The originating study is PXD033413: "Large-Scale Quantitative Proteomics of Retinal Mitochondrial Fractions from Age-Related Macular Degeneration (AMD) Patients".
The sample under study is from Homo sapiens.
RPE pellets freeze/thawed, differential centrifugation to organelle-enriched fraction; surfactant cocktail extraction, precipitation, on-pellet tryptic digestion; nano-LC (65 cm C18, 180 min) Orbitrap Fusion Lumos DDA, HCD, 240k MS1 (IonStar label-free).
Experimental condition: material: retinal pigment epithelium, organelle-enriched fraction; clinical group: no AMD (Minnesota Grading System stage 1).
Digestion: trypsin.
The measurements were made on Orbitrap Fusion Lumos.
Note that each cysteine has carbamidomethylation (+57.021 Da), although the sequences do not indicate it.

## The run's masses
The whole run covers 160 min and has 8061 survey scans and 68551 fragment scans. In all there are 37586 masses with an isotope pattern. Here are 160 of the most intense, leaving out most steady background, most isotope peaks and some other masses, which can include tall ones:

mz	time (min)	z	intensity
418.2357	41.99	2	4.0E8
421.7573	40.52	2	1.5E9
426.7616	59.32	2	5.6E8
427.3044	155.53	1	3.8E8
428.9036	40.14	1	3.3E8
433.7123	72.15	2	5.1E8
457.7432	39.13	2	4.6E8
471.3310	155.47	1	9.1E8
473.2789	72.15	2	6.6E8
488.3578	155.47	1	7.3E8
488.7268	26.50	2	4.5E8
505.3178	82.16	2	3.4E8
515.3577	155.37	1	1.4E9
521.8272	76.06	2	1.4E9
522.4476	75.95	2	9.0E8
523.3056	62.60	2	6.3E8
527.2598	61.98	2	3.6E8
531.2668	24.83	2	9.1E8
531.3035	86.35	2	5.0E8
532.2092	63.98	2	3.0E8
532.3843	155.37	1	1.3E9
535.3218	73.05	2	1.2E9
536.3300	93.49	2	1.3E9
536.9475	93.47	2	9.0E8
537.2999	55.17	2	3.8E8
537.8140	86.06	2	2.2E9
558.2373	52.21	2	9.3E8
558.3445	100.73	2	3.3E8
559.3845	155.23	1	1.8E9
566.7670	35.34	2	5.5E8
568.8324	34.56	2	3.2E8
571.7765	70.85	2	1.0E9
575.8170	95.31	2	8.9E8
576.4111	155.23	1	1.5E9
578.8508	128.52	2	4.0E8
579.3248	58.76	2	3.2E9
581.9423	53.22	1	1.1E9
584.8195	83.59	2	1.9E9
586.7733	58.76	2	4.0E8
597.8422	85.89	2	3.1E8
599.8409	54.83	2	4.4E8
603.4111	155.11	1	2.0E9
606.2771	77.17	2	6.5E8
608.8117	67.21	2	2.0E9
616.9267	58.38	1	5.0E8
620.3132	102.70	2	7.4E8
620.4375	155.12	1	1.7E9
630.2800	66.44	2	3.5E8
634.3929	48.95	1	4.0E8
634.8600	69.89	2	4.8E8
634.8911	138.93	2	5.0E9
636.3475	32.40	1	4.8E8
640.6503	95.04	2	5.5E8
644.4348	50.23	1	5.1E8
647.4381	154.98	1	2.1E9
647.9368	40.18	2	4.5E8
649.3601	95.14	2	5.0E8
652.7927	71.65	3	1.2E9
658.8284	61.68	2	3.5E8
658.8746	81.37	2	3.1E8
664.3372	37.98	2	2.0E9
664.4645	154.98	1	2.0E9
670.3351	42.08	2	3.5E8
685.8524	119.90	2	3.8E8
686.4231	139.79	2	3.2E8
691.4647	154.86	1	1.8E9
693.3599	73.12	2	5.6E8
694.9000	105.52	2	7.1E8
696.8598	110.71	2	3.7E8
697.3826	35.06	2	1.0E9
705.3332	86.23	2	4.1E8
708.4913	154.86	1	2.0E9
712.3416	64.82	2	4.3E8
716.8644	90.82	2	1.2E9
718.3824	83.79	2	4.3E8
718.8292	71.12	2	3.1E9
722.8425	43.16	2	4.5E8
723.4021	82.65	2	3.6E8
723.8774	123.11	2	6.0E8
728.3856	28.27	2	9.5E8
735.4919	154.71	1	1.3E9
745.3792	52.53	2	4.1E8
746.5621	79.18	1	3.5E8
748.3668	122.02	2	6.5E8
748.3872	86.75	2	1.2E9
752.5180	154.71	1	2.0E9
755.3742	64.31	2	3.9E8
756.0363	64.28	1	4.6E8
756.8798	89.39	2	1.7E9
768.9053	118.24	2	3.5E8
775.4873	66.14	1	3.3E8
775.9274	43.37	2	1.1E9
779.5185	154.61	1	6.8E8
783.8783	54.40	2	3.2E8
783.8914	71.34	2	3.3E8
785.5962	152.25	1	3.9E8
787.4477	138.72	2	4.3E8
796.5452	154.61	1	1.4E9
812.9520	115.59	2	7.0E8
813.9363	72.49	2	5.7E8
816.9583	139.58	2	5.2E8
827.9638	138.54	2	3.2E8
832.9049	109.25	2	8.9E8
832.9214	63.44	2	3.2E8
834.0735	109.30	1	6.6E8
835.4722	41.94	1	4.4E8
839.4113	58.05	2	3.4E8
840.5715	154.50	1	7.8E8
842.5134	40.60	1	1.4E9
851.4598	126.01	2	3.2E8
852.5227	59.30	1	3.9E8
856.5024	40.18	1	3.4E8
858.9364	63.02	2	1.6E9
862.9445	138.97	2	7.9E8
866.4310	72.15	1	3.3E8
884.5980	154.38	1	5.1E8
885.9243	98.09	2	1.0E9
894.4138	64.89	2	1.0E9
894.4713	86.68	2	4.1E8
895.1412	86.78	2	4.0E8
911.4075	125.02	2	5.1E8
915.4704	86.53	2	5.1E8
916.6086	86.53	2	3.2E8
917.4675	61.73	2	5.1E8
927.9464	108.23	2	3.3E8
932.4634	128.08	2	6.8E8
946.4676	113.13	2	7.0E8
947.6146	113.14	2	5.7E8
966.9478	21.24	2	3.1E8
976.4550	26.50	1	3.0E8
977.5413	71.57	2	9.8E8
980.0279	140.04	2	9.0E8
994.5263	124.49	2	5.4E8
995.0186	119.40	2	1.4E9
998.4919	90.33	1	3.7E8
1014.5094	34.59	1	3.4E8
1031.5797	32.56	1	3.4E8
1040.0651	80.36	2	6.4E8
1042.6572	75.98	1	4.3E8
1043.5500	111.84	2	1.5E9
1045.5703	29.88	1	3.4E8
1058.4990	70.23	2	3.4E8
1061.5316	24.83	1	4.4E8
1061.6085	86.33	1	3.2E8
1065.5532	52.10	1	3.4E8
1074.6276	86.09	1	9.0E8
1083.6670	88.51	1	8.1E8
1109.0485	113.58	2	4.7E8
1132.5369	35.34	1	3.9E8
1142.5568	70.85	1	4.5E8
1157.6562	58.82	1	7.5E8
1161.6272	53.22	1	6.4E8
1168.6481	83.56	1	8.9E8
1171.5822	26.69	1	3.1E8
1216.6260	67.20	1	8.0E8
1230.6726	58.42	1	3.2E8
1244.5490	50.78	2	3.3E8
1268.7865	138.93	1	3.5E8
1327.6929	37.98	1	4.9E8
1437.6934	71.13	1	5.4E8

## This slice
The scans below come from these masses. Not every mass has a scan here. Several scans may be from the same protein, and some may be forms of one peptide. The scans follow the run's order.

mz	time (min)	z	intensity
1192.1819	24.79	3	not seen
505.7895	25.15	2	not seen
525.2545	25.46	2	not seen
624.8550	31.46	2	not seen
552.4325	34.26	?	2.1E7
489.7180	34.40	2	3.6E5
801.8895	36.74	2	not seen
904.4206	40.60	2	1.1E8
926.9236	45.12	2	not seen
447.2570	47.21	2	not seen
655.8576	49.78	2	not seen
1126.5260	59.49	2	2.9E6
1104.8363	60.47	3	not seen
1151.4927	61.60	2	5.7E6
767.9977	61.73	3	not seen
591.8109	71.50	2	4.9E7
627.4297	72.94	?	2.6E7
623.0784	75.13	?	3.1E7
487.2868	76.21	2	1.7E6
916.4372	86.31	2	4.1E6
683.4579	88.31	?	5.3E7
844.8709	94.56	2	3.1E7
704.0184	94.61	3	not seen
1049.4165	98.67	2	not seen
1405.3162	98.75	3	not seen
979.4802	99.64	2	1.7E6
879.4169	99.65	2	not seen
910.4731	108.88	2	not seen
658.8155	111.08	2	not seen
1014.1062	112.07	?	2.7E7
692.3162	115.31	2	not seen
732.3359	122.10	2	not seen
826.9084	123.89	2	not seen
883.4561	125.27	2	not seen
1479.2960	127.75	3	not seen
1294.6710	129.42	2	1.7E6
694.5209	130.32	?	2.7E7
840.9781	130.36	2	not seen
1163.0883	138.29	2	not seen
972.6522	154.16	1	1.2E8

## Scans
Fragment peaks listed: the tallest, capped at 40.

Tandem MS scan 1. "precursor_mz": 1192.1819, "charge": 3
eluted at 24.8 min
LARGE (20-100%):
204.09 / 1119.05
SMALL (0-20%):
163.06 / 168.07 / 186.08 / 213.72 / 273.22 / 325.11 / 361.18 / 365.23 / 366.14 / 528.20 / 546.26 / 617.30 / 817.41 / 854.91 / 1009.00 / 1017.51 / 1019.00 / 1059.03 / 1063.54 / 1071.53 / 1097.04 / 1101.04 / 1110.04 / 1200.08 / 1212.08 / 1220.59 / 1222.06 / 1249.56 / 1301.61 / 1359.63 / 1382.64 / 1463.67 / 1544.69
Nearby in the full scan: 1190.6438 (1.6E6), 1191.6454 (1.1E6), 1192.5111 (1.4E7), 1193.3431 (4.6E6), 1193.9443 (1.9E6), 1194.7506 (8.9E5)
Assignments: 361.18 is y3+ +GER; 546.26 is y5+ +GQ; 617.30 is y6+ +A; 817.41 is y8+ +TV; 1301.61 is b12-NH3+; 168.07 is ox HexNAc-2H2O; 186.08 is ox HexNAc-H2O; 204.09 is ox HexNAc; 366.14 is ox HexHexNAc; 528.20 is ox Hex2HexNAc; 1017.51 is Y0++; 1119.05 is Y1++; 1220.59 is Y2++; 1382.64 is Y4++; 1463.67 is Y5++
Suggested sequence: ISSLQTTEKN[+1540.5285]DTVAGQGER
Assignment confidence: 0.90

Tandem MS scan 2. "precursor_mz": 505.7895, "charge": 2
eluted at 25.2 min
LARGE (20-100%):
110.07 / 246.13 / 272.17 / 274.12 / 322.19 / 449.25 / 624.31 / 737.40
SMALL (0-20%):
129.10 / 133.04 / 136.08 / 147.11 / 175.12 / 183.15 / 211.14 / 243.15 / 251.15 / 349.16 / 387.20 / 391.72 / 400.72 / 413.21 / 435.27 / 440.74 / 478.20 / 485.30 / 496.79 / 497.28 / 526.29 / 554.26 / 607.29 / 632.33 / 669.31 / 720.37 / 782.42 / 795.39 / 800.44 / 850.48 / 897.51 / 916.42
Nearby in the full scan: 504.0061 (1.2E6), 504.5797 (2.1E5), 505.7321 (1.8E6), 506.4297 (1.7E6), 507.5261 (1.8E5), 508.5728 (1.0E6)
Assignments: 175.12 is y1+ +R; 272.17 is y2+ +P; 485.30 is y4+ +GR; 243.15 is y4++; 800.44 is y7+ +TVD; 400.72 is y7++; 897.51 is y8+ +P; 449.25 is y8++; 211.14 is b2+ +IP; 526.29 is b5+ +TVD; 782.42 is y7-H2O+; 391.72 is y7-H2O++; 440.74 is y8-NH3++; 183.15 is a2+; 496.79 is parent-H2O++; 497.28 is parent-NH3++
Suggested sequence: IPTVDGRPR
Assignment confidence: 0.98

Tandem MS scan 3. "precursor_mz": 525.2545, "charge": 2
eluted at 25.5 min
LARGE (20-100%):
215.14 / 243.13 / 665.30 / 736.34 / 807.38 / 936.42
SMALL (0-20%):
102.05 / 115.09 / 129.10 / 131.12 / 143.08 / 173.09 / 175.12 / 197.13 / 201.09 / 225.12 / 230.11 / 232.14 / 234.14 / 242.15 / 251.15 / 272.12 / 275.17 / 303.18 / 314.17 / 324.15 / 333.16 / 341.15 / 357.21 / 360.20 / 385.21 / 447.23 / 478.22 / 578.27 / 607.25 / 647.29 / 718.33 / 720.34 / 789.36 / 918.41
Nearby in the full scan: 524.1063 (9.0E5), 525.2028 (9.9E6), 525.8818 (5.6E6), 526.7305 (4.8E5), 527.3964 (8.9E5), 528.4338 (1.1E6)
Assignments: 175.12 is y1+ +R; 232.14 is y2+ +G; 303.18 is y3+ +A; 360.20 is y4+ +G; 447.23 is y5+ +S; 578.27 is y6+ +M; 665.30 is y7+ +S; 333.16 is y7++; 736.34 is y8+ +A; 807.38 is y9+ +A; 936.42 is y10+ +E; 243.13 is b2+ +IE; 314.17 is b3+ +A; 385.21 is b4+ +A; 647.29 is y7-H2O+; 324.15 is y7-H2O++; 718.33 is y8-H2O+; 789.36 is y9-H2O+; 918.41 is y10-H2O+; 225.12 is b2-H2O+; 215.14 is a2+; 357.21 is a4+; 115.09 is internal AA-CO; 143.08 is internal AA; 173.09 is internal EA-CO; 201.09 is internal EA; 230.11 is internal AAS; 272.12 is internal EAA; 102.05 is imm(E)
Suggested sequence: IEAASMSGAGR
Assignment confidence: 0.99

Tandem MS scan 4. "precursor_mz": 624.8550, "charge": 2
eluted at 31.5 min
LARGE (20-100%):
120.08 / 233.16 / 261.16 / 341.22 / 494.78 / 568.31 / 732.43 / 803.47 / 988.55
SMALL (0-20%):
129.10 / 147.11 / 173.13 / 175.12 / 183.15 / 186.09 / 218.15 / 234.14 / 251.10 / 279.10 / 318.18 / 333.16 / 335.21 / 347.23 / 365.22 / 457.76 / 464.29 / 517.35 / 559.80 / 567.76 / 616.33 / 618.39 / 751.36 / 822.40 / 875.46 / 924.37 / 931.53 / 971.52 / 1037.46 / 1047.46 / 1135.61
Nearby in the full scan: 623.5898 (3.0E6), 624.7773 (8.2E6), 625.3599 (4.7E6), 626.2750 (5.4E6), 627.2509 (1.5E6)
Assignments: 175.12 is y1+ +R; 517.35 is y4+ +TLK; 618.39 is y5+ +T; 732.43 is y6+ +N; 803.47 is y7+ +A; 931.53 is y8+ +Q; 988.55 is y9+ +G; 494.78 is y9++; 1135.61 is y10+ +F; 568.31 is y10++; 261.16 is b2+ +IF; 318.18 is b3+ +G; 457.76 is y8-NH3++; 971.52 is y9-NH3+; 559.80 is y10-NH3++; 233.16 is a2+; 186.09 is internal GQ; 333.16 is internal FGQ; 120.08 is imm(F)
Suggested sequence: IFGQANTTLKR
Assignment confidence: 0.99

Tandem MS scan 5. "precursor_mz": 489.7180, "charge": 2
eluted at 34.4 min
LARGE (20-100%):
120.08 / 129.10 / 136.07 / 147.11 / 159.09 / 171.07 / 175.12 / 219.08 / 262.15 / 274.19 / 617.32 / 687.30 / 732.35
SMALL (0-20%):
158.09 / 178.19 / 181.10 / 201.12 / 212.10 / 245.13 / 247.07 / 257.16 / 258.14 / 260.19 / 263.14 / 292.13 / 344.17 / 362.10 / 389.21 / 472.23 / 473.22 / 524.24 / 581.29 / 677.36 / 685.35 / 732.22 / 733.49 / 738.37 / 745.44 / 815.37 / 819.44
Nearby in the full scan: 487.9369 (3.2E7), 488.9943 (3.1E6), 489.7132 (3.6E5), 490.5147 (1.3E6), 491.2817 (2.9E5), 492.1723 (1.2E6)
Assignments: 175.12 is y1+ +R; 262.15 is y2+ +S; 524.24 is y4+ +FD; 687.30 is y5+ +Y; 815.37 is y6+ +Q; 292.13 is b2+ +YQ; 158.09 is y1-NH3+; 120.08 is imm(F); 136.07 is imm(Y)
Suggested sequence: YQYFDSR
Assignment confidence: 0.98

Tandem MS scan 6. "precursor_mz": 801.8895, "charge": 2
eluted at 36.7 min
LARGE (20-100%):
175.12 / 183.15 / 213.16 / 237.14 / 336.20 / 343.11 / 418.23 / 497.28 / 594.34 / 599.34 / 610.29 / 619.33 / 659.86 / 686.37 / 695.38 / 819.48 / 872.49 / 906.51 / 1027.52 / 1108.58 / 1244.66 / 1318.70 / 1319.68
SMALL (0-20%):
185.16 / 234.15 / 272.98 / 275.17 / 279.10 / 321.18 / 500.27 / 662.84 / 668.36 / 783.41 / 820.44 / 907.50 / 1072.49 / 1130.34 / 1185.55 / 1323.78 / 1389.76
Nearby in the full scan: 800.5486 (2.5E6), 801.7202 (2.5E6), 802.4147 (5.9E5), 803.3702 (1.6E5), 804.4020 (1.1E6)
Assignments: 234.15 is y2+ +SK; 321.18 is y3+ +S; 418.23 is y4+ +P; 668.36 is y6+ +HI; 1027.52 is y10+; 619.33 is y12++ +PI; 662.84 is y13++ +S; 279.10 is b2+ +YD; 1072.49 is b10+; 1185.55 is b11+ +I
Suggested sequence: YDSPINSASHIPSSK
Assignment confidence: 0.99
Apparently also in the isolation window: IVAPISDSPKPPPQR, charge 2, m/z 801.45; its peaks: 175.12 is y1+; 213.16 is b2+; 497.28 is y4+; 594.34 is y5+; 819.48 is y7+; 906.51 is y8+; 1108.58 is y10+; 1318.70 is y12+

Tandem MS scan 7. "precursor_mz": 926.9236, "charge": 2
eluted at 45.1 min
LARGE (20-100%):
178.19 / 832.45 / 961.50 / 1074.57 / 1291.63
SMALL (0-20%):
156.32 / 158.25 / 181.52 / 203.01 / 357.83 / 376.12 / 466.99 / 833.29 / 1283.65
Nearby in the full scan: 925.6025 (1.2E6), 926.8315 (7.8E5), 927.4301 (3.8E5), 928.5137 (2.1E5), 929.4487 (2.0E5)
Assignments: 832.45 is y7+; 961.50 is y8+ +E; 1074.57 is y9+ +L; 1291.63 is y11+ +GC; 376.12 is b3+ +MED
Suggested sequence: MEDSVGCLETAEEVKR
Assignment confidence: 0.90

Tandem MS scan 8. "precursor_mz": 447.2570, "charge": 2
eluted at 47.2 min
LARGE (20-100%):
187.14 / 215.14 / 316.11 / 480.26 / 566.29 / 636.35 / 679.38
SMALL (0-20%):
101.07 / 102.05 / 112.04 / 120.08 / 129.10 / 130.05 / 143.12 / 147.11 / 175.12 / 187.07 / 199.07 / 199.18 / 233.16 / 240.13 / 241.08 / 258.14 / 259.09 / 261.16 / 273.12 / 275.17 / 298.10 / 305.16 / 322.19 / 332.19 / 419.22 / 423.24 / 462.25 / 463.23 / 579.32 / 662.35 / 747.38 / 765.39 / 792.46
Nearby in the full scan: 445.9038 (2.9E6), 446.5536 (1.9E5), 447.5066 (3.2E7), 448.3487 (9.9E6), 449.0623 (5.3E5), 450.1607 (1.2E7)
Assignments: 147.11 is y1+ +K; 275.17 is y2+ +Q; 332.19 is y3+ +G; 419.22 is y4+ +S; 566.29 is y5+ +F; 679.38 is y6+ +L; 792.46 is y7+ +L; 215.14 is b2+ +TL; 129.10 is y1-H2O+; 258.14 is y2-NH3+; 662.35 is y6-NH3+; 187.14 is a2+; 233.16 is internal LF-CO; 261.16 is internal LF; 273.12 is internal SGQ; 101.07 is imm(Q); 120.08 is imm(F)
Suggested sequence: TLLFSGQK
Assignment confidence: 0.99

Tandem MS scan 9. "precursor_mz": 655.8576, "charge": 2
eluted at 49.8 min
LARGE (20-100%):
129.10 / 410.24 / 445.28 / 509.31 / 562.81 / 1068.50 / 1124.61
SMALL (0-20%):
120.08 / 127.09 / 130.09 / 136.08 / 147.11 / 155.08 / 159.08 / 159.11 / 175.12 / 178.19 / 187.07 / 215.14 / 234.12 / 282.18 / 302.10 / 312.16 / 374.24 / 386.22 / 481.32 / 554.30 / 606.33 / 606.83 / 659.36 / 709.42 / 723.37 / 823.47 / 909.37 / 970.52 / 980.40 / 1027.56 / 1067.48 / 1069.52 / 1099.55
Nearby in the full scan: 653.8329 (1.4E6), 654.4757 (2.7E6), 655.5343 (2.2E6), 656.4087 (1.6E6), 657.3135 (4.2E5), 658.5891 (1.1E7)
Assignments: 147.11 is y1+ +K; 509.31 is y4+ +SFK; 709.42 is y6+ +SL; 823.47 is y7+ +N; 970.52 is y8+ +F; 1027.56 is y9+ +G; 1124.61 is y10+ +P; 562.81 is y10++; 606.33 is y11++ +S; 129.10 is y1-H2O+; 130.09 is y1-NH3+; 554.30 is y10-NH3++; 159.11 is a2+; 127.09 is internal PG-CO; 155.08 is internal PG; 120.08 is imm(F)
Suggested sequence: VSPGFNSLSFKK
Assignment confidence: 0.99

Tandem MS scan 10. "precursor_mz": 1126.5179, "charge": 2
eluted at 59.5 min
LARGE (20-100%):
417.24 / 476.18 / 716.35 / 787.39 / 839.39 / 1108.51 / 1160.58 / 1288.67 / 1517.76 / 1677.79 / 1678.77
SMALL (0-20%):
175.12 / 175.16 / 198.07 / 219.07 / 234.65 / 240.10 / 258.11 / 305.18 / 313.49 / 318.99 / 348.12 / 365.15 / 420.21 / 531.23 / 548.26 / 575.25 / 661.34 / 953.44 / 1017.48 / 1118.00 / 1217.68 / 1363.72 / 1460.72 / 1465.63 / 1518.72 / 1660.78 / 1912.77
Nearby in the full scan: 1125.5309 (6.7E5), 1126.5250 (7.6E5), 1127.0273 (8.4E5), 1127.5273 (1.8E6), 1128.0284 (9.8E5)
Assignments: 175.12 is y1+ +R; 417.24 is y3+ +LE; 716.35 is y6+ +PSD; 787.39 is y7+ +A; 1160.58 is y10+ +PYI; 1288.67 is y11+ +K; 1460.72 is y13+ +GD; 1517.76 is y14+ +G; 1677.79 is y15+ +C; 839.39 is y15++; 1017.48 is y18++ +EQV; 219.07 is b2+ +SM; 348.12 is b3+ +E; 476.18 is b4+ +Q; 575.25 is b5+ +V; 1465.63 is b13+; 1118.00 is parent-NH3++; 240.10 is internal EQ-H2O; 258.11 is internal EQ
Suggested sequence: SMEQVCGGDKPYIAPSDLER
Assignment confidence: 0.99

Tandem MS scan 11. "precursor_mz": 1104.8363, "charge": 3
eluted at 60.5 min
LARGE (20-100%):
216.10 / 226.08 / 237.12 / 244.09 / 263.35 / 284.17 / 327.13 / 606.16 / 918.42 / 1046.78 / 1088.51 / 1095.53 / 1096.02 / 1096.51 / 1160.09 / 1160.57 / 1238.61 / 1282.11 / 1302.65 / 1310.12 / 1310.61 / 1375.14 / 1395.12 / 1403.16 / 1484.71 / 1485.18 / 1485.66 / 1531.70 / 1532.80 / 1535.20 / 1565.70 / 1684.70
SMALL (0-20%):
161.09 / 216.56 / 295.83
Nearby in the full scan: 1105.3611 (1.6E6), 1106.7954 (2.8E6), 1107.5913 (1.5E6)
Assignments: 284.17 is y2+ +HK; 1088.51 is y11+; 1095.53 is y20++; 1310.12 is y25++; 1403.16 is y27++ +GE; 1535.20 is y29++ +TY; 244.09 is b2+ +NE; 226.08 is b2-H2O+; 327.13 is b3-H2O+; 216.10 is a2+
Suggested sequence: NETYGEGSGVEILENRPYTDGPGGSGQYTHK
Assignment confidence: 0.60

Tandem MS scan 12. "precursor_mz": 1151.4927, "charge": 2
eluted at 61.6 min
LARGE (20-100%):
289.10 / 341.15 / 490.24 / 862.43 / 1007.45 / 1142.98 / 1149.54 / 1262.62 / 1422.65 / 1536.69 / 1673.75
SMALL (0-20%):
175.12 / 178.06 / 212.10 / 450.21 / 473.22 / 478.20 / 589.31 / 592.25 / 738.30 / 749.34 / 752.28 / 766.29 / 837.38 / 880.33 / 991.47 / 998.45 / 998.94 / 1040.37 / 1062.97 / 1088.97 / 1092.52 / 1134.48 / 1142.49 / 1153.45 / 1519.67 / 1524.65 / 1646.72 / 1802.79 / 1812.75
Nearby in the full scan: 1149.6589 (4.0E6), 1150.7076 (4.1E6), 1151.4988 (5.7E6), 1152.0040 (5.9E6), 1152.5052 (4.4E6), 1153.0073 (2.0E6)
Assignments: 175.12 is y1+ +R; 490.24 is y4+ +PMS; 589.31 is y5+ +V; 749.34 is y6+ +C; 862.43 is y7+ +L; 991.47 is y8+ +E; 1092.52 is y9+ +T; 1149.54 is y10+ +G; 1262.62 is y11+ +L; 1422.65 is y12+ +C; 1536.69 is y13+ +N; 1673.75 is y14+ +H; 837.38 is y14++; 1802.79 is y15+ +E; 1007.45 is y17++ +PN; 289.10 is b2+ +CQ; 766.29 is b6+; 880.33 is b7+ +N; 1040.37 is b8+ +C; 1153.45 is b9+ +L; 1812.75 is b15+; 473.22 is y4-NH3+; 1519.67 is y13-NH3+; 998.45 is y17-H2O++; 998.94 is y17-NH3++; 1062.97 is y18-NH3++; 738.30 is a6+; 1142.49 is parent-H2O++; 1142.98 is parent-NH3++; 212.10 is internal PN; 341.15 is internal PNE; 478.20 is internal PNEH; 592.25 is internal PNEHN; 752.28 is internal PNEHNC
Suggested sequence: CQPNEHNCLGTELCVPMSR
Assignment confidence: 0.99

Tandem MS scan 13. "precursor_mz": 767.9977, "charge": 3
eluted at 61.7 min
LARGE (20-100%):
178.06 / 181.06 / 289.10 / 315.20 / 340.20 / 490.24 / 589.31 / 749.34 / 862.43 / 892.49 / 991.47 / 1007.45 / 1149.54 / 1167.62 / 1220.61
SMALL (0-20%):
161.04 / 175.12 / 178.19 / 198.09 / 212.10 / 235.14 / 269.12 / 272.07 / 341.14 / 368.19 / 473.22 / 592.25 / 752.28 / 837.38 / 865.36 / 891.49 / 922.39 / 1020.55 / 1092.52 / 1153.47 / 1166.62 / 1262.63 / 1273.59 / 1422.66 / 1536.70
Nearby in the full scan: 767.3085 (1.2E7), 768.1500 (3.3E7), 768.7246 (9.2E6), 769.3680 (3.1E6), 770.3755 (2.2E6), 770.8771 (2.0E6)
Same neutral mass as scan 12, in a different charge state and at about the same time. The peaks in common include scan 12's y8+, y9+, y10+, y11+, y12+, y13+, y14++ and y17++.
Assignments: 175.12 is y1+ +R; 490.24 is y4+ +PMS; 589.31 is y5+ +V; 749.34 is y6+ +C; 862.43 is y7+ +L; 991.47 is y8+ +E; 1092.52 is y9+ +T; 1149.54 is y10+ +G; 1262.63 is y11+ +L; 1422.66 is y12+ +C; 1536.70 is y13+ +N; 837.38 is y14++ +H; 1007.45 is y17++ +PNE; 289.10 is b2+ +CQ; 1153.47 is b9+; 473.22 is y4-NH3+; 272.07 is b2-NH3+; 212.10 is internal PN; 341.14 is internal PNE; 592.25 is internal PNEHN; 752.28 is internal PNEHNC
Suggested sequence: CQPNEHNCLGTELCVPMSR
Assignment confidence: 0.99
Apparently also in the isolation window: GPNVFQGYLKDPAK, charge 2, m/z 767.40; its peaks: 269.12 is b3+; 315.20 is y3+; 368.19 is b4+; 891.49 is y8+; 1166.62 is y10+

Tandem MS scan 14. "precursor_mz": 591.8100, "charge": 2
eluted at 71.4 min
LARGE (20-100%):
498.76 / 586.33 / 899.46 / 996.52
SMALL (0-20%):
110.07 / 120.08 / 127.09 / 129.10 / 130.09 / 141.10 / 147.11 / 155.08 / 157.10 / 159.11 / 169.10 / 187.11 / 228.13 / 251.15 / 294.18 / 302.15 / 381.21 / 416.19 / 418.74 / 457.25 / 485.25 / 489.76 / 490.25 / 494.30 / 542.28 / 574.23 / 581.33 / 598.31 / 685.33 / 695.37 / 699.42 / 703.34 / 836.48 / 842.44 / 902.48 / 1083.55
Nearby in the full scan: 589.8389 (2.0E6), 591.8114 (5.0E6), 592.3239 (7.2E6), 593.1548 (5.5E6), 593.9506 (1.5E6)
Against scan 9, the neutral mass is about 128.10 Da lighter. The peaks in common include scan 9's y1+. Moved by the same mass: that scan's y4+ to 381.21 (y3+ here), y6+ to 581.33 (y5+ here), y7+ to 695.37 (y6+ here), y8+ to 842.44 (y7+ here), y9+ to 899.46 (y8+ here).
Assignments: 147.11 is y1+ +K; 294.18 is y2+ +F; 381.21 is y3+ +S; 494.30 is y4+ +L; 581.33 is y5+ +S; 695.37 is y6+ +N; 842.44 is y7+ +F; 899.46 is y8+ +G; 996.52 is y9+ +P; 498.76 is y9++; 1083.55 is y10+ +S; 542.28 is y10++; 187.11 is b2+ +VS; 129.10 is y1-H2O+; 130.09 is y1-NH3+; 489.76 is y9-H2O++; 490.25 is y9-NH3++; 169.10 is b2-H2O+; 159.11 is a2+; 127.09 is internal PG-CO; 155.08 is internal PG; 302.15 is internal PGF; 416.19 is internal PGFN; 120.08 is imm(F)
Suggested sequence: VSPGFNSLSFK
Assignment confidence: 0.99

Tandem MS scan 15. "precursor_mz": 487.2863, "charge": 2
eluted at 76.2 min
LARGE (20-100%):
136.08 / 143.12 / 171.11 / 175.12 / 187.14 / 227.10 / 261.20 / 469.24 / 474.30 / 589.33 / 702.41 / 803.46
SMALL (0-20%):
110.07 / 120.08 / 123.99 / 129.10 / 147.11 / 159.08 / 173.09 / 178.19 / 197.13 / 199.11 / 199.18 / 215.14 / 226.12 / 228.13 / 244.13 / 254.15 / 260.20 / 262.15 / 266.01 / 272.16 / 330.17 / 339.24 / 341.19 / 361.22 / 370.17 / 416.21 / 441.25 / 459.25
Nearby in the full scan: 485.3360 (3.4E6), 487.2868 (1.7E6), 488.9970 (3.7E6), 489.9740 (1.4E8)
Assignments: 175.12 is y1+ +R; 262.15 is y2+ +S; 361.22 is y3+ +V; 474.30 is y4+ +L; 589.33 is y5+ +D; 702.41 is y6+ +L; 803.46 is y7+ +T; 171.11 is b2+ +GI; 272.16 is b3+ +T; 254.15 is b3-H2O+; 143.12 is a2+; 187.14 is internal IT-CO; 197.13 is internal IT-H2O; 215.14 is internal IT; 330.17 is internal TLD
Suggested sequence: GITLDLVSR
Assignment confidence: 0.99

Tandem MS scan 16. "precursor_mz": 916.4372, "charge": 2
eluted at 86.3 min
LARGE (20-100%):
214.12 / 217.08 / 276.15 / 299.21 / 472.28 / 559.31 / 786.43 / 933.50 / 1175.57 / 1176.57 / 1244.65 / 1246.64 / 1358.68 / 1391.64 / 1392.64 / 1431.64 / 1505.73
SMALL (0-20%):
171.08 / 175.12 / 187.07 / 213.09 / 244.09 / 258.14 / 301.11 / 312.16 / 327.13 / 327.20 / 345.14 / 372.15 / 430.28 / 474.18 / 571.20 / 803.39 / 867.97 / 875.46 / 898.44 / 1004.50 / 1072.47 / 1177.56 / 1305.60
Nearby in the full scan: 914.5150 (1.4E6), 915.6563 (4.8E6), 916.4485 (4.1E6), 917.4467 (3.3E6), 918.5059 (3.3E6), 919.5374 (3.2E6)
Assignments: 276.15 is y2+ +EK; 472.28 is y4+ +PV; 559.31 is y5+ +S; 786.43 is y7+ +NL; 933.50 is y8+ +F; 1244.65 is y11+ +PDV; 1358.68 is y12+ +N; 217.08 is b2+ +TD; 345.14 is b4+ +AG; 474.18 is b5+ +E; 258.14 is y2-H2O+; 327.13 is b4-H2O+; 187.07 is internal DA; 213.09 is internal PD; 244.09 is internal EN; 301.11 is internal GEN; 312.16 is internal PDV; 372.15 is internal AGEN
Suggested sequence: TDAGENPDVFNLSPVEK
Assignment confidence: 0.99

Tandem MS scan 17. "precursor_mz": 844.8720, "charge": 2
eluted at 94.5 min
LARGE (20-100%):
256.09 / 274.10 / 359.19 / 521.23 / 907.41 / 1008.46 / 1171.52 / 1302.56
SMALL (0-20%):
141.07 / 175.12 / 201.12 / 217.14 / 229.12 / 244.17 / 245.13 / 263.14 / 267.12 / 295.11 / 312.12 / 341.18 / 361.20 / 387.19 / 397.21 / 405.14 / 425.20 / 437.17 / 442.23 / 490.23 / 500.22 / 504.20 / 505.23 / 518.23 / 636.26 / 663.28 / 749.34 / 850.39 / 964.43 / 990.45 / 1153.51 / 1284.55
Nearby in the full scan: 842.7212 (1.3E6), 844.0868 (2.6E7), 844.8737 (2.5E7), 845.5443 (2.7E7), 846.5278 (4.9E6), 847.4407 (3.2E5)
Assignments: 175.12 is y1+ +R; 361.20 is y2+ +W; 521.23 is y3+ +C; 636.26 is y4+ +D; 749.34 is y5+ +L; 850.39 is y6+ +T; 907.41 is y7+ +G; 1008.46 is y8+ +T; 1171.52 is y9+ +Y; 1302.56 is y10+ +M; 274.10 is b3+ +GTD; 387.19 is b4+ +I; 518.23 is b5+ +M; 504.20 is y3-NH3+; 990.45 is y8-H2O+; 1153.51 is y9-H2O+; 1284.55 is y10-H2O+; 141.07 is b2-H2O+; 256.09 is b3-H2O+; 500.22 is b5-H2O+; 663.28 is b6-H2O+; 359.19 is a4+; 490.23 is a5+; 201.12 is internal DI-CO; 217.14 is internal IM-CO; 229.12 is internal DI; 245.13 is internal IM; 267.12 is internal MY-CO; 295.11 is internal MY
Suggested sequence: GTDIMYTGTLDCWR
Assignment confidence: 0.99

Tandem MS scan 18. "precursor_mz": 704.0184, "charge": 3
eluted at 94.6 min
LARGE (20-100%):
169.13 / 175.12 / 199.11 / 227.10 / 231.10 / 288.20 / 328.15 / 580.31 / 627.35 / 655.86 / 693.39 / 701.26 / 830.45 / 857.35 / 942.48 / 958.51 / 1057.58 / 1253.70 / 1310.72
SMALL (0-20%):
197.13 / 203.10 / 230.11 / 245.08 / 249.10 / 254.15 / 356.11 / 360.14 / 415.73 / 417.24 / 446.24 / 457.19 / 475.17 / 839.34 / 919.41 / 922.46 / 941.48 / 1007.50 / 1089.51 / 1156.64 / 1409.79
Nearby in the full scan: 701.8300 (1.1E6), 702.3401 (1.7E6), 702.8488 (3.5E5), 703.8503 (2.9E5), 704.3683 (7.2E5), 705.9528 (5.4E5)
Assignments: 175.12 is y1+ +R; 288.20 is y2+ +L; 417.24 is y3+ +E; 580.31 is y4+ +Y; 693.39 is y5+ +I; 830.45 is y6+ +H; 415.73 is y6++; 958.51 is y7+ +Q; 1057.58 is y8+ +V; 1156.64 is y9+ +V; 1253.70 is y10+ +P; 627.35 is y10++; 1310.72 is y11+ +G; 655.86 is y11++; 1409.79 is y12+ +V; 942.48 is y16++; 227.10 is b2+ +PE; 328.15 is b3+ +T; 457.19 is b4+ +E; 701.26 is b6+ +ED; 857.35 is b8+ +VG; 941.48 is y7-NH3+; 839.34 is b8-H2O+; 199.11 is a2+; 169.13 is internal PV-CO; 197.13 is internal PV; 203.10 is internal ET-CO; 231.10 is internal ET; 245.08 is internal ED; 254.15 is internal VGP; 360.14 is internal ETE; 475.17 is internal TEED
Suggested sequence: PETEEDVGPVVQHIYELR
Assignment confidence: 0.99

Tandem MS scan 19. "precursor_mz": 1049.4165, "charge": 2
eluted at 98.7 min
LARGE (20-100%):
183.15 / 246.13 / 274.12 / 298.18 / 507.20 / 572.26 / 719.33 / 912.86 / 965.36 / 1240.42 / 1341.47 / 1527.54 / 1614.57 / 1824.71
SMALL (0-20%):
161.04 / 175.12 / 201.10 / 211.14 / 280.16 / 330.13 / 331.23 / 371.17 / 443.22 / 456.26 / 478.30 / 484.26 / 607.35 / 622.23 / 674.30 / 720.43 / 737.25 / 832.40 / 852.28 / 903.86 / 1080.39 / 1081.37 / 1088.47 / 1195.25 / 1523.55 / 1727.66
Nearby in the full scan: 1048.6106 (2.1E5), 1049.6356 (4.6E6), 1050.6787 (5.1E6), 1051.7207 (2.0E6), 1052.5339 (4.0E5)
Assignments: 175.12 is y1+ +R; 507.20 is y4+ +CGD; 622.23 is y5+ +D; 737.25 is y6+ +D; 852.28 is y7+ +D; 965.36 is y8+ +L; 1080.39 is y9+ +D; 1240.42 is y10+ +C; 1341.47 is y11+ +T; 1527.54 is y12+ +W; 1614.57 is y13+ +S; 1727.66 is y14+ +I; 1824.71 is y15+ +P; 912.86 is y15++; 274.12 is b2+ +CI; 371.17 is b3+ +P; 484.26 is b4+ +I; 903.86 is y15-H2O++; 246.13 is a2+; 456.26 is a4+; 183.15 is internal IP-CO; 211.14 is internal IP; 280.16 is internal PIS-H2O; 298.18 is internal PIS
Suggested sequence: CIPISWTCDLDDDCGDR
Assignment confidence: 0.99

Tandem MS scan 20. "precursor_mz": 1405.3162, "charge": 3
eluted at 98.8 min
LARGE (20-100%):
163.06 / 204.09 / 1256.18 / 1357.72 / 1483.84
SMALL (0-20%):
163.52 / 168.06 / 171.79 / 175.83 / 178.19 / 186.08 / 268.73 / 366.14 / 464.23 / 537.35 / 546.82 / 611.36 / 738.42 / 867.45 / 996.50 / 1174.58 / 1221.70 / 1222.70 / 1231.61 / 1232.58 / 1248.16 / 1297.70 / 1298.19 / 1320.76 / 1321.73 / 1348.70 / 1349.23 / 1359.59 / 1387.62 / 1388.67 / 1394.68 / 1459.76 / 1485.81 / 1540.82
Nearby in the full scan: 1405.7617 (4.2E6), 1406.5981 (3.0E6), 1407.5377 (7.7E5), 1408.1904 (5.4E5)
Assignments: 1387.62 is y23++; 1231.61 is b11+; 1232.58 is b22++; 1394.68 is b25++ +KPV
Suggested sequence: GRVCNSVDPFVAHPQDPHHPSEKPVIHCHKCGEPCK as its M+1 isotope
Assignment confidence: 0.35
Other possibilities: GTRVPEQEEASTPM[+15.9949]DPSRPLPGSQLSLSSPGSTEDEDTGR [0.15]; GRVCN[+0.9840]SVDPFVAHPQDPHHPSEKPVIHCHKCGEPCK [0.05]

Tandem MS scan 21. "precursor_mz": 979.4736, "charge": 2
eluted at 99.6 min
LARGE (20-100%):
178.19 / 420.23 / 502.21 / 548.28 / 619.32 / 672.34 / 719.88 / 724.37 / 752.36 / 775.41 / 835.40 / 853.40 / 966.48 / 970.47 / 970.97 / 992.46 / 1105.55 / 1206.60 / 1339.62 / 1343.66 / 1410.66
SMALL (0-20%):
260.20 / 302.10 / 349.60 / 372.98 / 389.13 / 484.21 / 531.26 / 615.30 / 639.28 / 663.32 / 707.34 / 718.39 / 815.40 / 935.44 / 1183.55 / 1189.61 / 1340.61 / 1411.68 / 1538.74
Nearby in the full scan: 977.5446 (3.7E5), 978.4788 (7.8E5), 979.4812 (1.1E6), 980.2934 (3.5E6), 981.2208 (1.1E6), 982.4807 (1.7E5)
Assignments: 260.20 is y2+ +LK; 420.23 is y3+ +C; 548.28 is y4+ +Q; 619.32 is y5+ +A; 718.39 is y6+ +V; 775.41 is y7+ +G; 935.44 is y8+ +C; 992.46 is y9+ +G; 1105.55 is y10+ +L; 1206.60 is y11+ +T; 1343.66 is y12+ +H; 672.34 is y12++; 502.21 is b5+; 615.30 is b6+ +I; 752.36 is b7+ +H; 853.40 is b8+ +T; 966.48 is b9+ +L; 1183.55 is b11+ +GC; 1339.62 is b13+ +GV; 1410.66 is b14+ +A; 1538.74 is b15+ +Q; 531.26 is y4-NH3+; 663.32 is y12-H2O++; 719.88 is y13-H2O++; 484.21 is b5-H2O+; 835.40 is b8-H2O+; 724.37 is a7+; 970.47 is parent-H2O++; 970.97 is parent-NH3++; 302.10 is internal EGD; 389.13 is internal SEGD
Suggested sequence: LSEGDIHTLGCGVAQCLK
Assignment confidence: 0.99

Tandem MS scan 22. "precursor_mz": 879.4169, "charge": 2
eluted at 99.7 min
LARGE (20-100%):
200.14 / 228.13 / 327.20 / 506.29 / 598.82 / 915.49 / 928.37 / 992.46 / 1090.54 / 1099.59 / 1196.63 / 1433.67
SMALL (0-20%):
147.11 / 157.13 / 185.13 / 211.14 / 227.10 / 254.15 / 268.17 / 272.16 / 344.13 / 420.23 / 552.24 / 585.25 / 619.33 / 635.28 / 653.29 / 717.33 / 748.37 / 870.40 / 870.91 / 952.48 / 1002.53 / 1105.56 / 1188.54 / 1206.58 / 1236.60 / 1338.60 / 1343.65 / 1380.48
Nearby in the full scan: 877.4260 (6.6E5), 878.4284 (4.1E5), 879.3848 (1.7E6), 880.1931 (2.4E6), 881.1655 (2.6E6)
Against scan 21, this peptide measures about 200.11 Da lighter. Recurring here: scan 21's y3+, y5+, y9+, y10+, y11+ and y12+. Shifted by that mass: scan 21's b7+ to 552.24 (b5+ here), b8+ to 653.29 (b6+ here), b15+ to 1338.60 (b13+ here).
Assignments: 147.11 is y1+ +K; 420.23 is y3+ +CL; 619.33 is y5+ +AQ; 992.46 is y9+; 1105.56 is y10+ +L; 1206.58 is y11+ +T; 1343.65 is y12+ +H; 552.24 is b5+; 653.29 is b6+ +T; 1338.60 is b13+; 635.28 is b6-H2O+; 748.37 is b7-H2O+; 870.40 is parent-H2O++; 870.91 is parent-NH3++; 228.13 is internal GVA; 254.15 is internal TLG-H2O; 272.16 is internal TLG
Suggested sequence: EGDIHTLGCGVAQCLK
Assignment confidence: 0.90

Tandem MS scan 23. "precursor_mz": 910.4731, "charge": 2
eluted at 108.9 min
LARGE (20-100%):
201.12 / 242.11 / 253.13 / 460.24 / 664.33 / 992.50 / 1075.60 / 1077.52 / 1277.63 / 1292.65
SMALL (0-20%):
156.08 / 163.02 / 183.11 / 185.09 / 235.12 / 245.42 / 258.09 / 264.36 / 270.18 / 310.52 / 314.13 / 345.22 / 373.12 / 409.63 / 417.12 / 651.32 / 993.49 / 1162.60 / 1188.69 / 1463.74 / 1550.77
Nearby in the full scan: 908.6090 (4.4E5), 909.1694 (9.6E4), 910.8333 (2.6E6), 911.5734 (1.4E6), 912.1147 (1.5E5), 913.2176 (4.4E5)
Assignments: 460.24 is y4+; 664.33 is y6+ +GF; 992.50 is y9+ +SLQ; 1162.60 is y11+ +GI; 1277.63 is y12+ +D; 1463.74 is y14+ +SV; 1550.77 is y15+ +S; 270.18 is b3+ +GVI; 314.13 is internal PSE
Suggested sequence: GVISSVDGISLQGFPSEK
Assignment confidence: 0.90

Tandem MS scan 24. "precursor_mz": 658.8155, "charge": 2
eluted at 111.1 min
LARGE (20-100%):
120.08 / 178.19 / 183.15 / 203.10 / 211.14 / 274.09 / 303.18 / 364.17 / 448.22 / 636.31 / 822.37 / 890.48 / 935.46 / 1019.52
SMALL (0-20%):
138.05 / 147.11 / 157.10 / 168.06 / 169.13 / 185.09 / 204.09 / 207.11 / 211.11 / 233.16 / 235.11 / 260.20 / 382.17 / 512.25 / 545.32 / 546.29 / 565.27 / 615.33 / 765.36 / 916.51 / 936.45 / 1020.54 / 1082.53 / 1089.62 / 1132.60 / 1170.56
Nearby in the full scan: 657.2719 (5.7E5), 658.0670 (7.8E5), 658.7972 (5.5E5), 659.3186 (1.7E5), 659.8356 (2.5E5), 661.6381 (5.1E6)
Assignments: 303.18 is y3+ +GAR; 565.27 is y5+ +FD; 636.31 is y6+ +A; 765.36 is y7+ +E; 822.37 is y8+ +G; 935.46 is y9+ +L; 1082.53 is y10+ +F; 235.11 is b2+ +FS; 382.17 is b3+ +F; 364.17 is b3-H2O+; 207.11 is a2+; 120.08 is imm(F)
Suggested sequence: FSFLGEAFDGAR
Assignment confidence: 0.99

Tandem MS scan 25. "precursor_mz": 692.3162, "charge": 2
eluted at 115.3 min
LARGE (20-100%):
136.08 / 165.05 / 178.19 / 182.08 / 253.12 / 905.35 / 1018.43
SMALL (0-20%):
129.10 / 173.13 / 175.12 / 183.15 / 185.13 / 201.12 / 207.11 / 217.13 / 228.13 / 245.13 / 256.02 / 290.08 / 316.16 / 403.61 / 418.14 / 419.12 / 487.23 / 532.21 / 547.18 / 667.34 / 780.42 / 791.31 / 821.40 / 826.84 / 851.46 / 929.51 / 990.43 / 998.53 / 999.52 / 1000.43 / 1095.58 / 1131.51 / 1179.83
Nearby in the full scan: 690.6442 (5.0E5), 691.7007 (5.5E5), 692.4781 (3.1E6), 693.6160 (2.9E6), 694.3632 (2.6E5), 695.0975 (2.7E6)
Assignments: 182.08 is y1+ +Y; 253.12 is y2+ +A; 228.13 is b3+ +GGL; 487.23 is b5+ +MQ; 905.35 is b8+ +CEE; 1018.43 is b9+ +L; 1131.51 is b10+ +I; 1000.43 is b9-H2O+; 990.43 is a9+; 185.13 is internal IA; 290.08 is internal CE; 419.12 is internal CEE; 547.18 is internal QCEE; 136.08 is imm(Y)
Suggested sequence: GGLMQCEELIAY
Assignment confidence: 0.99

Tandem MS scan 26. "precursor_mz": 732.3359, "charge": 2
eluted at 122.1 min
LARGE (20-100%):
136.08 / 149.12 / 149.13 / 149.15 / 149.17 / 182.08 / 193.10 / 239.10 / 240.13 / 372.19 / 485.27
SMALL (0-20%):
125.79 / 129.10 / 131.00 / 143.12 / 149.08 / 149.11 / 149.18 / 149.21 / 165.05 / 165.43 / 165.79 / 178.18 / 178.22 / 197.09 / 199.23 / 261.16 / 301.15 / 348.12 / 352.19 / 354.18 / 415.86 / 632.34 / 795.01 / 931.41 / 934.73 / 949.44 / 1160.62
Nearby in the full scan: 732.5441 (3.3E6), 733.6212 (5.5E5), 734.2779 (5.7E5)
Assignments: 182.08 is y1+ +Y; 239.10 is y2+ +G; 352.19 is y3+ +L; 301.15 is b3+ +TAQ; 372.19 is b4+ +A; 485.27 is b5+ +I; 632.34 is b6+ +F; 354.18 is b4-H2O+; 931.41 is b9-H2O+; 136.08 is imm(Y)
Suggested sequence: TAQAIFDDSYLGY
Assignment confidence: 0.99

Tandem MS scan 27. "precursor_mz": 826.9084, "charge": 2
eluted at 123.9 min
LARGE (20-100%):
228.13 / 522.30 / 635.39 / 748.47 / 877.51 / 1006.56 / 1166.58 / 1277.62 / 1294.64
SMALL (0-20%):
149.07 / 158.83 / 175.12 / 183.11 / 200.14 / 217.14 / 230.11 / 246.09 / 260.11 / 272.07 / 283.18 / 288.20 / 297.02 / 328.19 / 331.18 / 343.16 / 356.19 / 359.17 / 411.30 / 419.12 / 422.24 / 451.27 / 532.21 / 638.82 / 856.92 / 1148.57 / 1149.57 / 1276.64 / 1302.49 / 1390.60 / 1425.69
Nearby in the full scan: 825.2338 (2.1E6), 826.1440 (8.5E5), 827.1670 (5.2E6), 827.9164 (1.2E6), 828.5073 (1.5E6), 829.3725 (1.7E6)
Against scan 25, this peptide measures about 269.18 Da heavier. Recurring here: scan 25's b3+. Moved by the same mass: scan 25's y1+ to 451.27 (y3+ here), y2+ to 522.30 (y4+ here).
Assignments: 175.12 is y1+ +R; 288.20 is y2+ +L; 451.27 is y3+ +Y; 522.30 is y4+ +A; 635.39 is y5+ +I; 748.47 is y6+ +L; 877.51 is y7+ +E; 1006.56 is y8+ +E; 1166.58 is y9+ +C; 1294.64 is y10+ +Q; 1425.69 is y11+ +M; 228.13 is b3+ +GGL; 359.17 is b4+ +M; 1148.57 is y9-H2O+; 1276.64 is y10-H2O+; 1277.62 is y10-NH3+; 638.82 is y10-H2O++; 200.14 is a3+; 331.18 is a4+; 260.11 is internal MQ; 419.12 is internal CEE; 1149.57 is y9-H2O+ 13C
Suggested sequence: GGLMQCEELIAYLR
Assignment confidence: 0.99

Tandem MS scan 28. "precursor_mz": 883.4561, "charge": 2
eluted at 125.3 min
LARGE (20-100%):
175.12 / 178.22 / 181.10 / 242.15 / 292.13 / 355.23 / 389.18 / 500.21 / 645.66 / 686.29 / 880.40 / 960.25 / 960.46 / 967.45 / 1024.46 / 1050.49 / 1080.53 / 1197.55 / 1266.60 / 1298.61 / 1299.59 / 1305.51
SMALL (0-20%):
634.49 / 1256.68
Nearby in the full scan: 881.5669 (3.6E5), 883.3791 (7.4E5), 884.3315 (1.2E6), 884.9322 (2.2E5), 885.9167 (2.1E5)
Assignments: 175.12 is y1+ +R; 1050.49 is y9+; 1197.55 is y10+ +F; 1298.61 is y11+ +T; 242.15 is b2+ +LQ; 355.23 is b3+ +L
Suggested sequence: LQLLTFSAMCQNLAR
Assignment confidence: 0.90

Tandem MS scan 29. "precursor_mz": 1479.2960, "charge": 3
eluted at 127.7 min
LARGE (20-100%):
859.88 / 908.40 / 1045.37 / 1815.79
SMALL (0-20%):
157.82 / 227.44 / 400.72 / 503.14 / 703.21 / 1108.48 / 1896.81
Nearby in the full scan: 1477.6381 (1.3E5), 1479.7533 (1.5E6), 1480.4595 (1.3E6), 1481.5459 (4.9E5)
Assignments: 1108.48 is y10+; 859.88 is y15++; 1815.79 is y16+ +P; 908.40 is y16++; 503.14 is b4+; 703.21 is b6+ +AE; 1045.37 is b9+ +DQV
Suggested sequence: [-17.0265]-QCACAEDQVLDADGVTCLANPSYVPPPQCQPGEFACANSR
Assignment confidence: 0.60

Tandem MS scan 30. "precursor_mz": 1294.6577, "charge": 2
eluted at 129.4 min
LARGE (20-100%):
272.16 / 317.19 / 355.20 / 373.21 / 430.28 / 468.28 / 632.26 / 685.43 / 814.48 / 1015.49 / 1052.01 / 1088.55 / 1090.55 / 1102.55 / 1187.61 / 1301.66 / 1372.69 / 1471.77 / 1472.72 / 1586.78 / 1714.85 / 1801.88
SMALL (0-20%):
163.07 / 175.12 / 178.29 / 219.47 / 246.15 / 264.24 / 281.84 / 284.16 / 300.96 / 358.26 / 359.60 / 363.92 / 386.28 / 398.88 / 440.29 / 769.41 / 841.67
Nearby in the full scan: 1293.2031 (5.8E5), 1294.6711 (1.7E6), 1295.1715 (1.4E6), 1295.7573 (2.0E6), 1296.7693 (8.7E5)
Assignments: 175.12 is y1+ +R; 246.15 is y2+ +A; 317.19 is y3+ +A; 430.28 is y4+ +I; 685.43 is y7+ +AAL; 814.48 is y8+ +E; 1088.55 is y10+ +CN; 1187.61 is y11+ +V; 1301.66 is y12+ +N; 1372.69 is y13+ +A; 1471.77 is y14+ +V; 1586.78 is y15+ +D; 1714.85 is y17+ +GA; 1801.88 is y18+ +S; 1052.01 is y21++ +PGF; 1102.55 is y22++ +T; 272.16 is b3+ +LAS; 468.28 is b5-H2O+; 373.21 is internal ASLT
Suggested sequence: LASLTPGFSGADVANVCNEAALIAAR
Assignment confidence: 0.99

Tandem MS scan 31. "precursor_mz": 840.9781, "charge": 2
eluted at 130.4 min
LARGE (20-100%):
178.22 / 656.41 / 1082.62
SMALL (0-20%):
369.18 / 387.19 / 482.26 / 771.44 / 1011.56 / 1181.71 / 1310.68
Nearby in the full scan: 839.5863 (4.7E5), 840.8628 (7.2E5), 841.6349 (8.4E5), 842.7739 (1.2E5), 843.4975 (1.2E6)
Assignments: 656.41 is y6+; 771.44 is y7+ +N[+0.9840]; 1082.62 is y10+ +PTI; 387.19 is b4+; 369.18 is b4-H2O+; 482.26 is b5-H2O+
Suggested sequence: GDITLVPTIN[+0.9840]GTLPIR
Assignment confidence: 0.90

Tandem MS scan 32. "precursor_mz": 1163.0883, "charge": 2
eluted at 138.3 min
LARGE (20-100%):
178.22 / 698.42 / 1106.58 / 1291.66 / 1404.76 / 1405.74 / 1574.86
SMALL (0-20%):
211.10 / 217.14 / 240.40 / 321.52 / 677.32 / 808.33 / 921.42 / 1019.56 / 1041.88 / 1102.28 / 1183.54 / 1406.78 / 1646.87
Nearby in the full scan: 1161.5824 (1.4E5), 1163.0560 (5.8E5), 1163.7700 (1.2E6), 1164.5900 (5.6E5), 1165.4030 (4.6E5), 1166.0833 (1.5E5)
Assignments: 698.42 is y6+; 1019.56 is y9+ +ASY; 1106.58 is y10+ +S; 1291.66 is y12+ +GQ; 1404.76 is y13+ +I; 1574.86 is y15+ +GL; 921.42 is b9+; 217.14 is a2+
Suggested sequence: MIFGACAGLIGQSASYPLDVVR
Assignment confidence: 0.90

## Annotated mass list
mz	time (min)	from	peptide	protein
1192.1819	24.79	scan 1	ISSLQTTEKN[+1540.5285]DTVAGQGER	ITGAV
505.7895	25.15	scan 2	IPTVDGRPR	NHSL3
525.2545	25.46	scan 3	IEAASMSGAGR	LRP1
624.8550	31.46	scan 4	IFGQANTTLKR	ACSL1
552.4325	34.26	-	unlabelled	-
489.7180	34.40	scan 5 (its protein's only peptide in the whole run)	YQYFDSR	TMEM18 (rests on one peptide)
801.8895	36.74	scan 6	YDSPINSASHIPSSK	ABLIM1
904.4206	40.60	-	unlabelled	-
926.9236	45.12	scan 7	MEDSVGCLETAEEVKR	MYH9
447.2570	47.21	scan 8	TLLFSGQK	LRP1
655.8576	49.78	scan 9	VSPGFNSLSFKK	TLCD4
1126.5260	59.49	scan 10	SMEQVCGGDKPYIAPSDLER	ATL2
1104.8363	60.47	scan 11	NETYGEGSGVEILENRPYTDGPGGSGQYTHK (uncertain)	PITPNM2, if the peptide is right
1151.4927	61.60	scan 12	CQPNEHNCLGTELCVPMSR	LRP1
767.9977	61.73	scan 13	CQPNEHNCLGTELCVPMSR	LRP1
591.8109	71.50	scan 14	VSPGFNSLSFK	TLCD4
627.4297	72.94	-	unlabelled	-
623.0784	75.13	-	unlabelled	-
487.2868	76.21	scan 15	GITLDLVSR	LRP1
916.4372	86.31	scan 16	TDAGENPDVFNLSPVEK	PITPNM2
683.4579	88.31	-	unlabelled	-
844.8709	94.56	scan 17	GTDIMYTGTLDCWR	SLC25A5
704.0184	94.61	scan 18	PETEEDVGPVVQHIYELR	ITGAV
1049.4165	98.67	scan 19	CIPISWTCDLDDDCGDR	LRP1
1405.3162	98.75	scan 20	GRVCNSVDPFVAHPQDPHHPSEKPVIHCHKCGEPCK as its M+1 isotope (only a guess)	ABLIM1, if the peptide is right
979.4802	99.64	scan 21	LSEGDIHTLGCGVAQCLK	ITGAV
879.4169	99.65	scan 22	EGDIHTLGCGVAQCLK	ITGAV
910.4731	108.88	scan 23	GVISSVDGISLQGFPSEK	ZFYVE16
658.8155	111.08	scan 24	FSFLGEAFDGAR	SAA1 (or a close relative)
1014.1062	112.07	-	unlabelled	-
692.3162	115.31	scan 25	GGLMQCEELIAY	ITGAV
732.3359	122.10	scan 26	TAQAIFDDSYLGY	ITGAV
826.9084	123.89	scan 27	GGLMQCEELIAYLR	ITGAV
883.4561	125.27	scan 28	LQLLTFSAMCQNLAR	PIK3C2A
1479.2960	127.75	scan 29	[-17.0265]-QCACAEDQVLDADGVTCLANPSYVPPPQCQPGEFACANSR (uncertain)	LRP1, if the peptide is right
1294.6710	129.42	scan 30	LASLTPGFSGADVANVCNEAALIAAR	AFG3L2
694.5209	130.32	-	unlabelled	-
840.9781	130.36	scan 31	GDITLVPTIN[+0.9840]GTLPIR	PCDH18
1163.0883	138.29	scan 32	MIFGACAGLIGQSASYPLDVVR	SLC25A42
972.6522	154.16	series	probably a PEG-type polymer or detergent, one of a series 44.026 Da apart in neutral mass	-

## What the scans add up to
- Scans 1, 18, 21, 22, 25, 26 and 27: 7 peptides of Integrin alpha-V (ITGAV, P06756). These scans cover residues 242-254, 560-573, 796-813, 865-883 and 894-911 of its 1048 residues.
- Scans 3, 8, 12, 13, 15 and 19: 5 peptides of Prolow-density lipoprotein receptor-related protein 1 (LRP1, Q07954). These scans cover residues 72-90, 371-379, 948-964, 1413-1423 and 1735-1742 of its 4544 residues. Scan 29 may belong here too.
- Scans 9 and 14: 2 peptides of TLC domain-containing protein 4 (TLCD4, Q96MV1). These scans cover residues 34-45 of its 263 residues.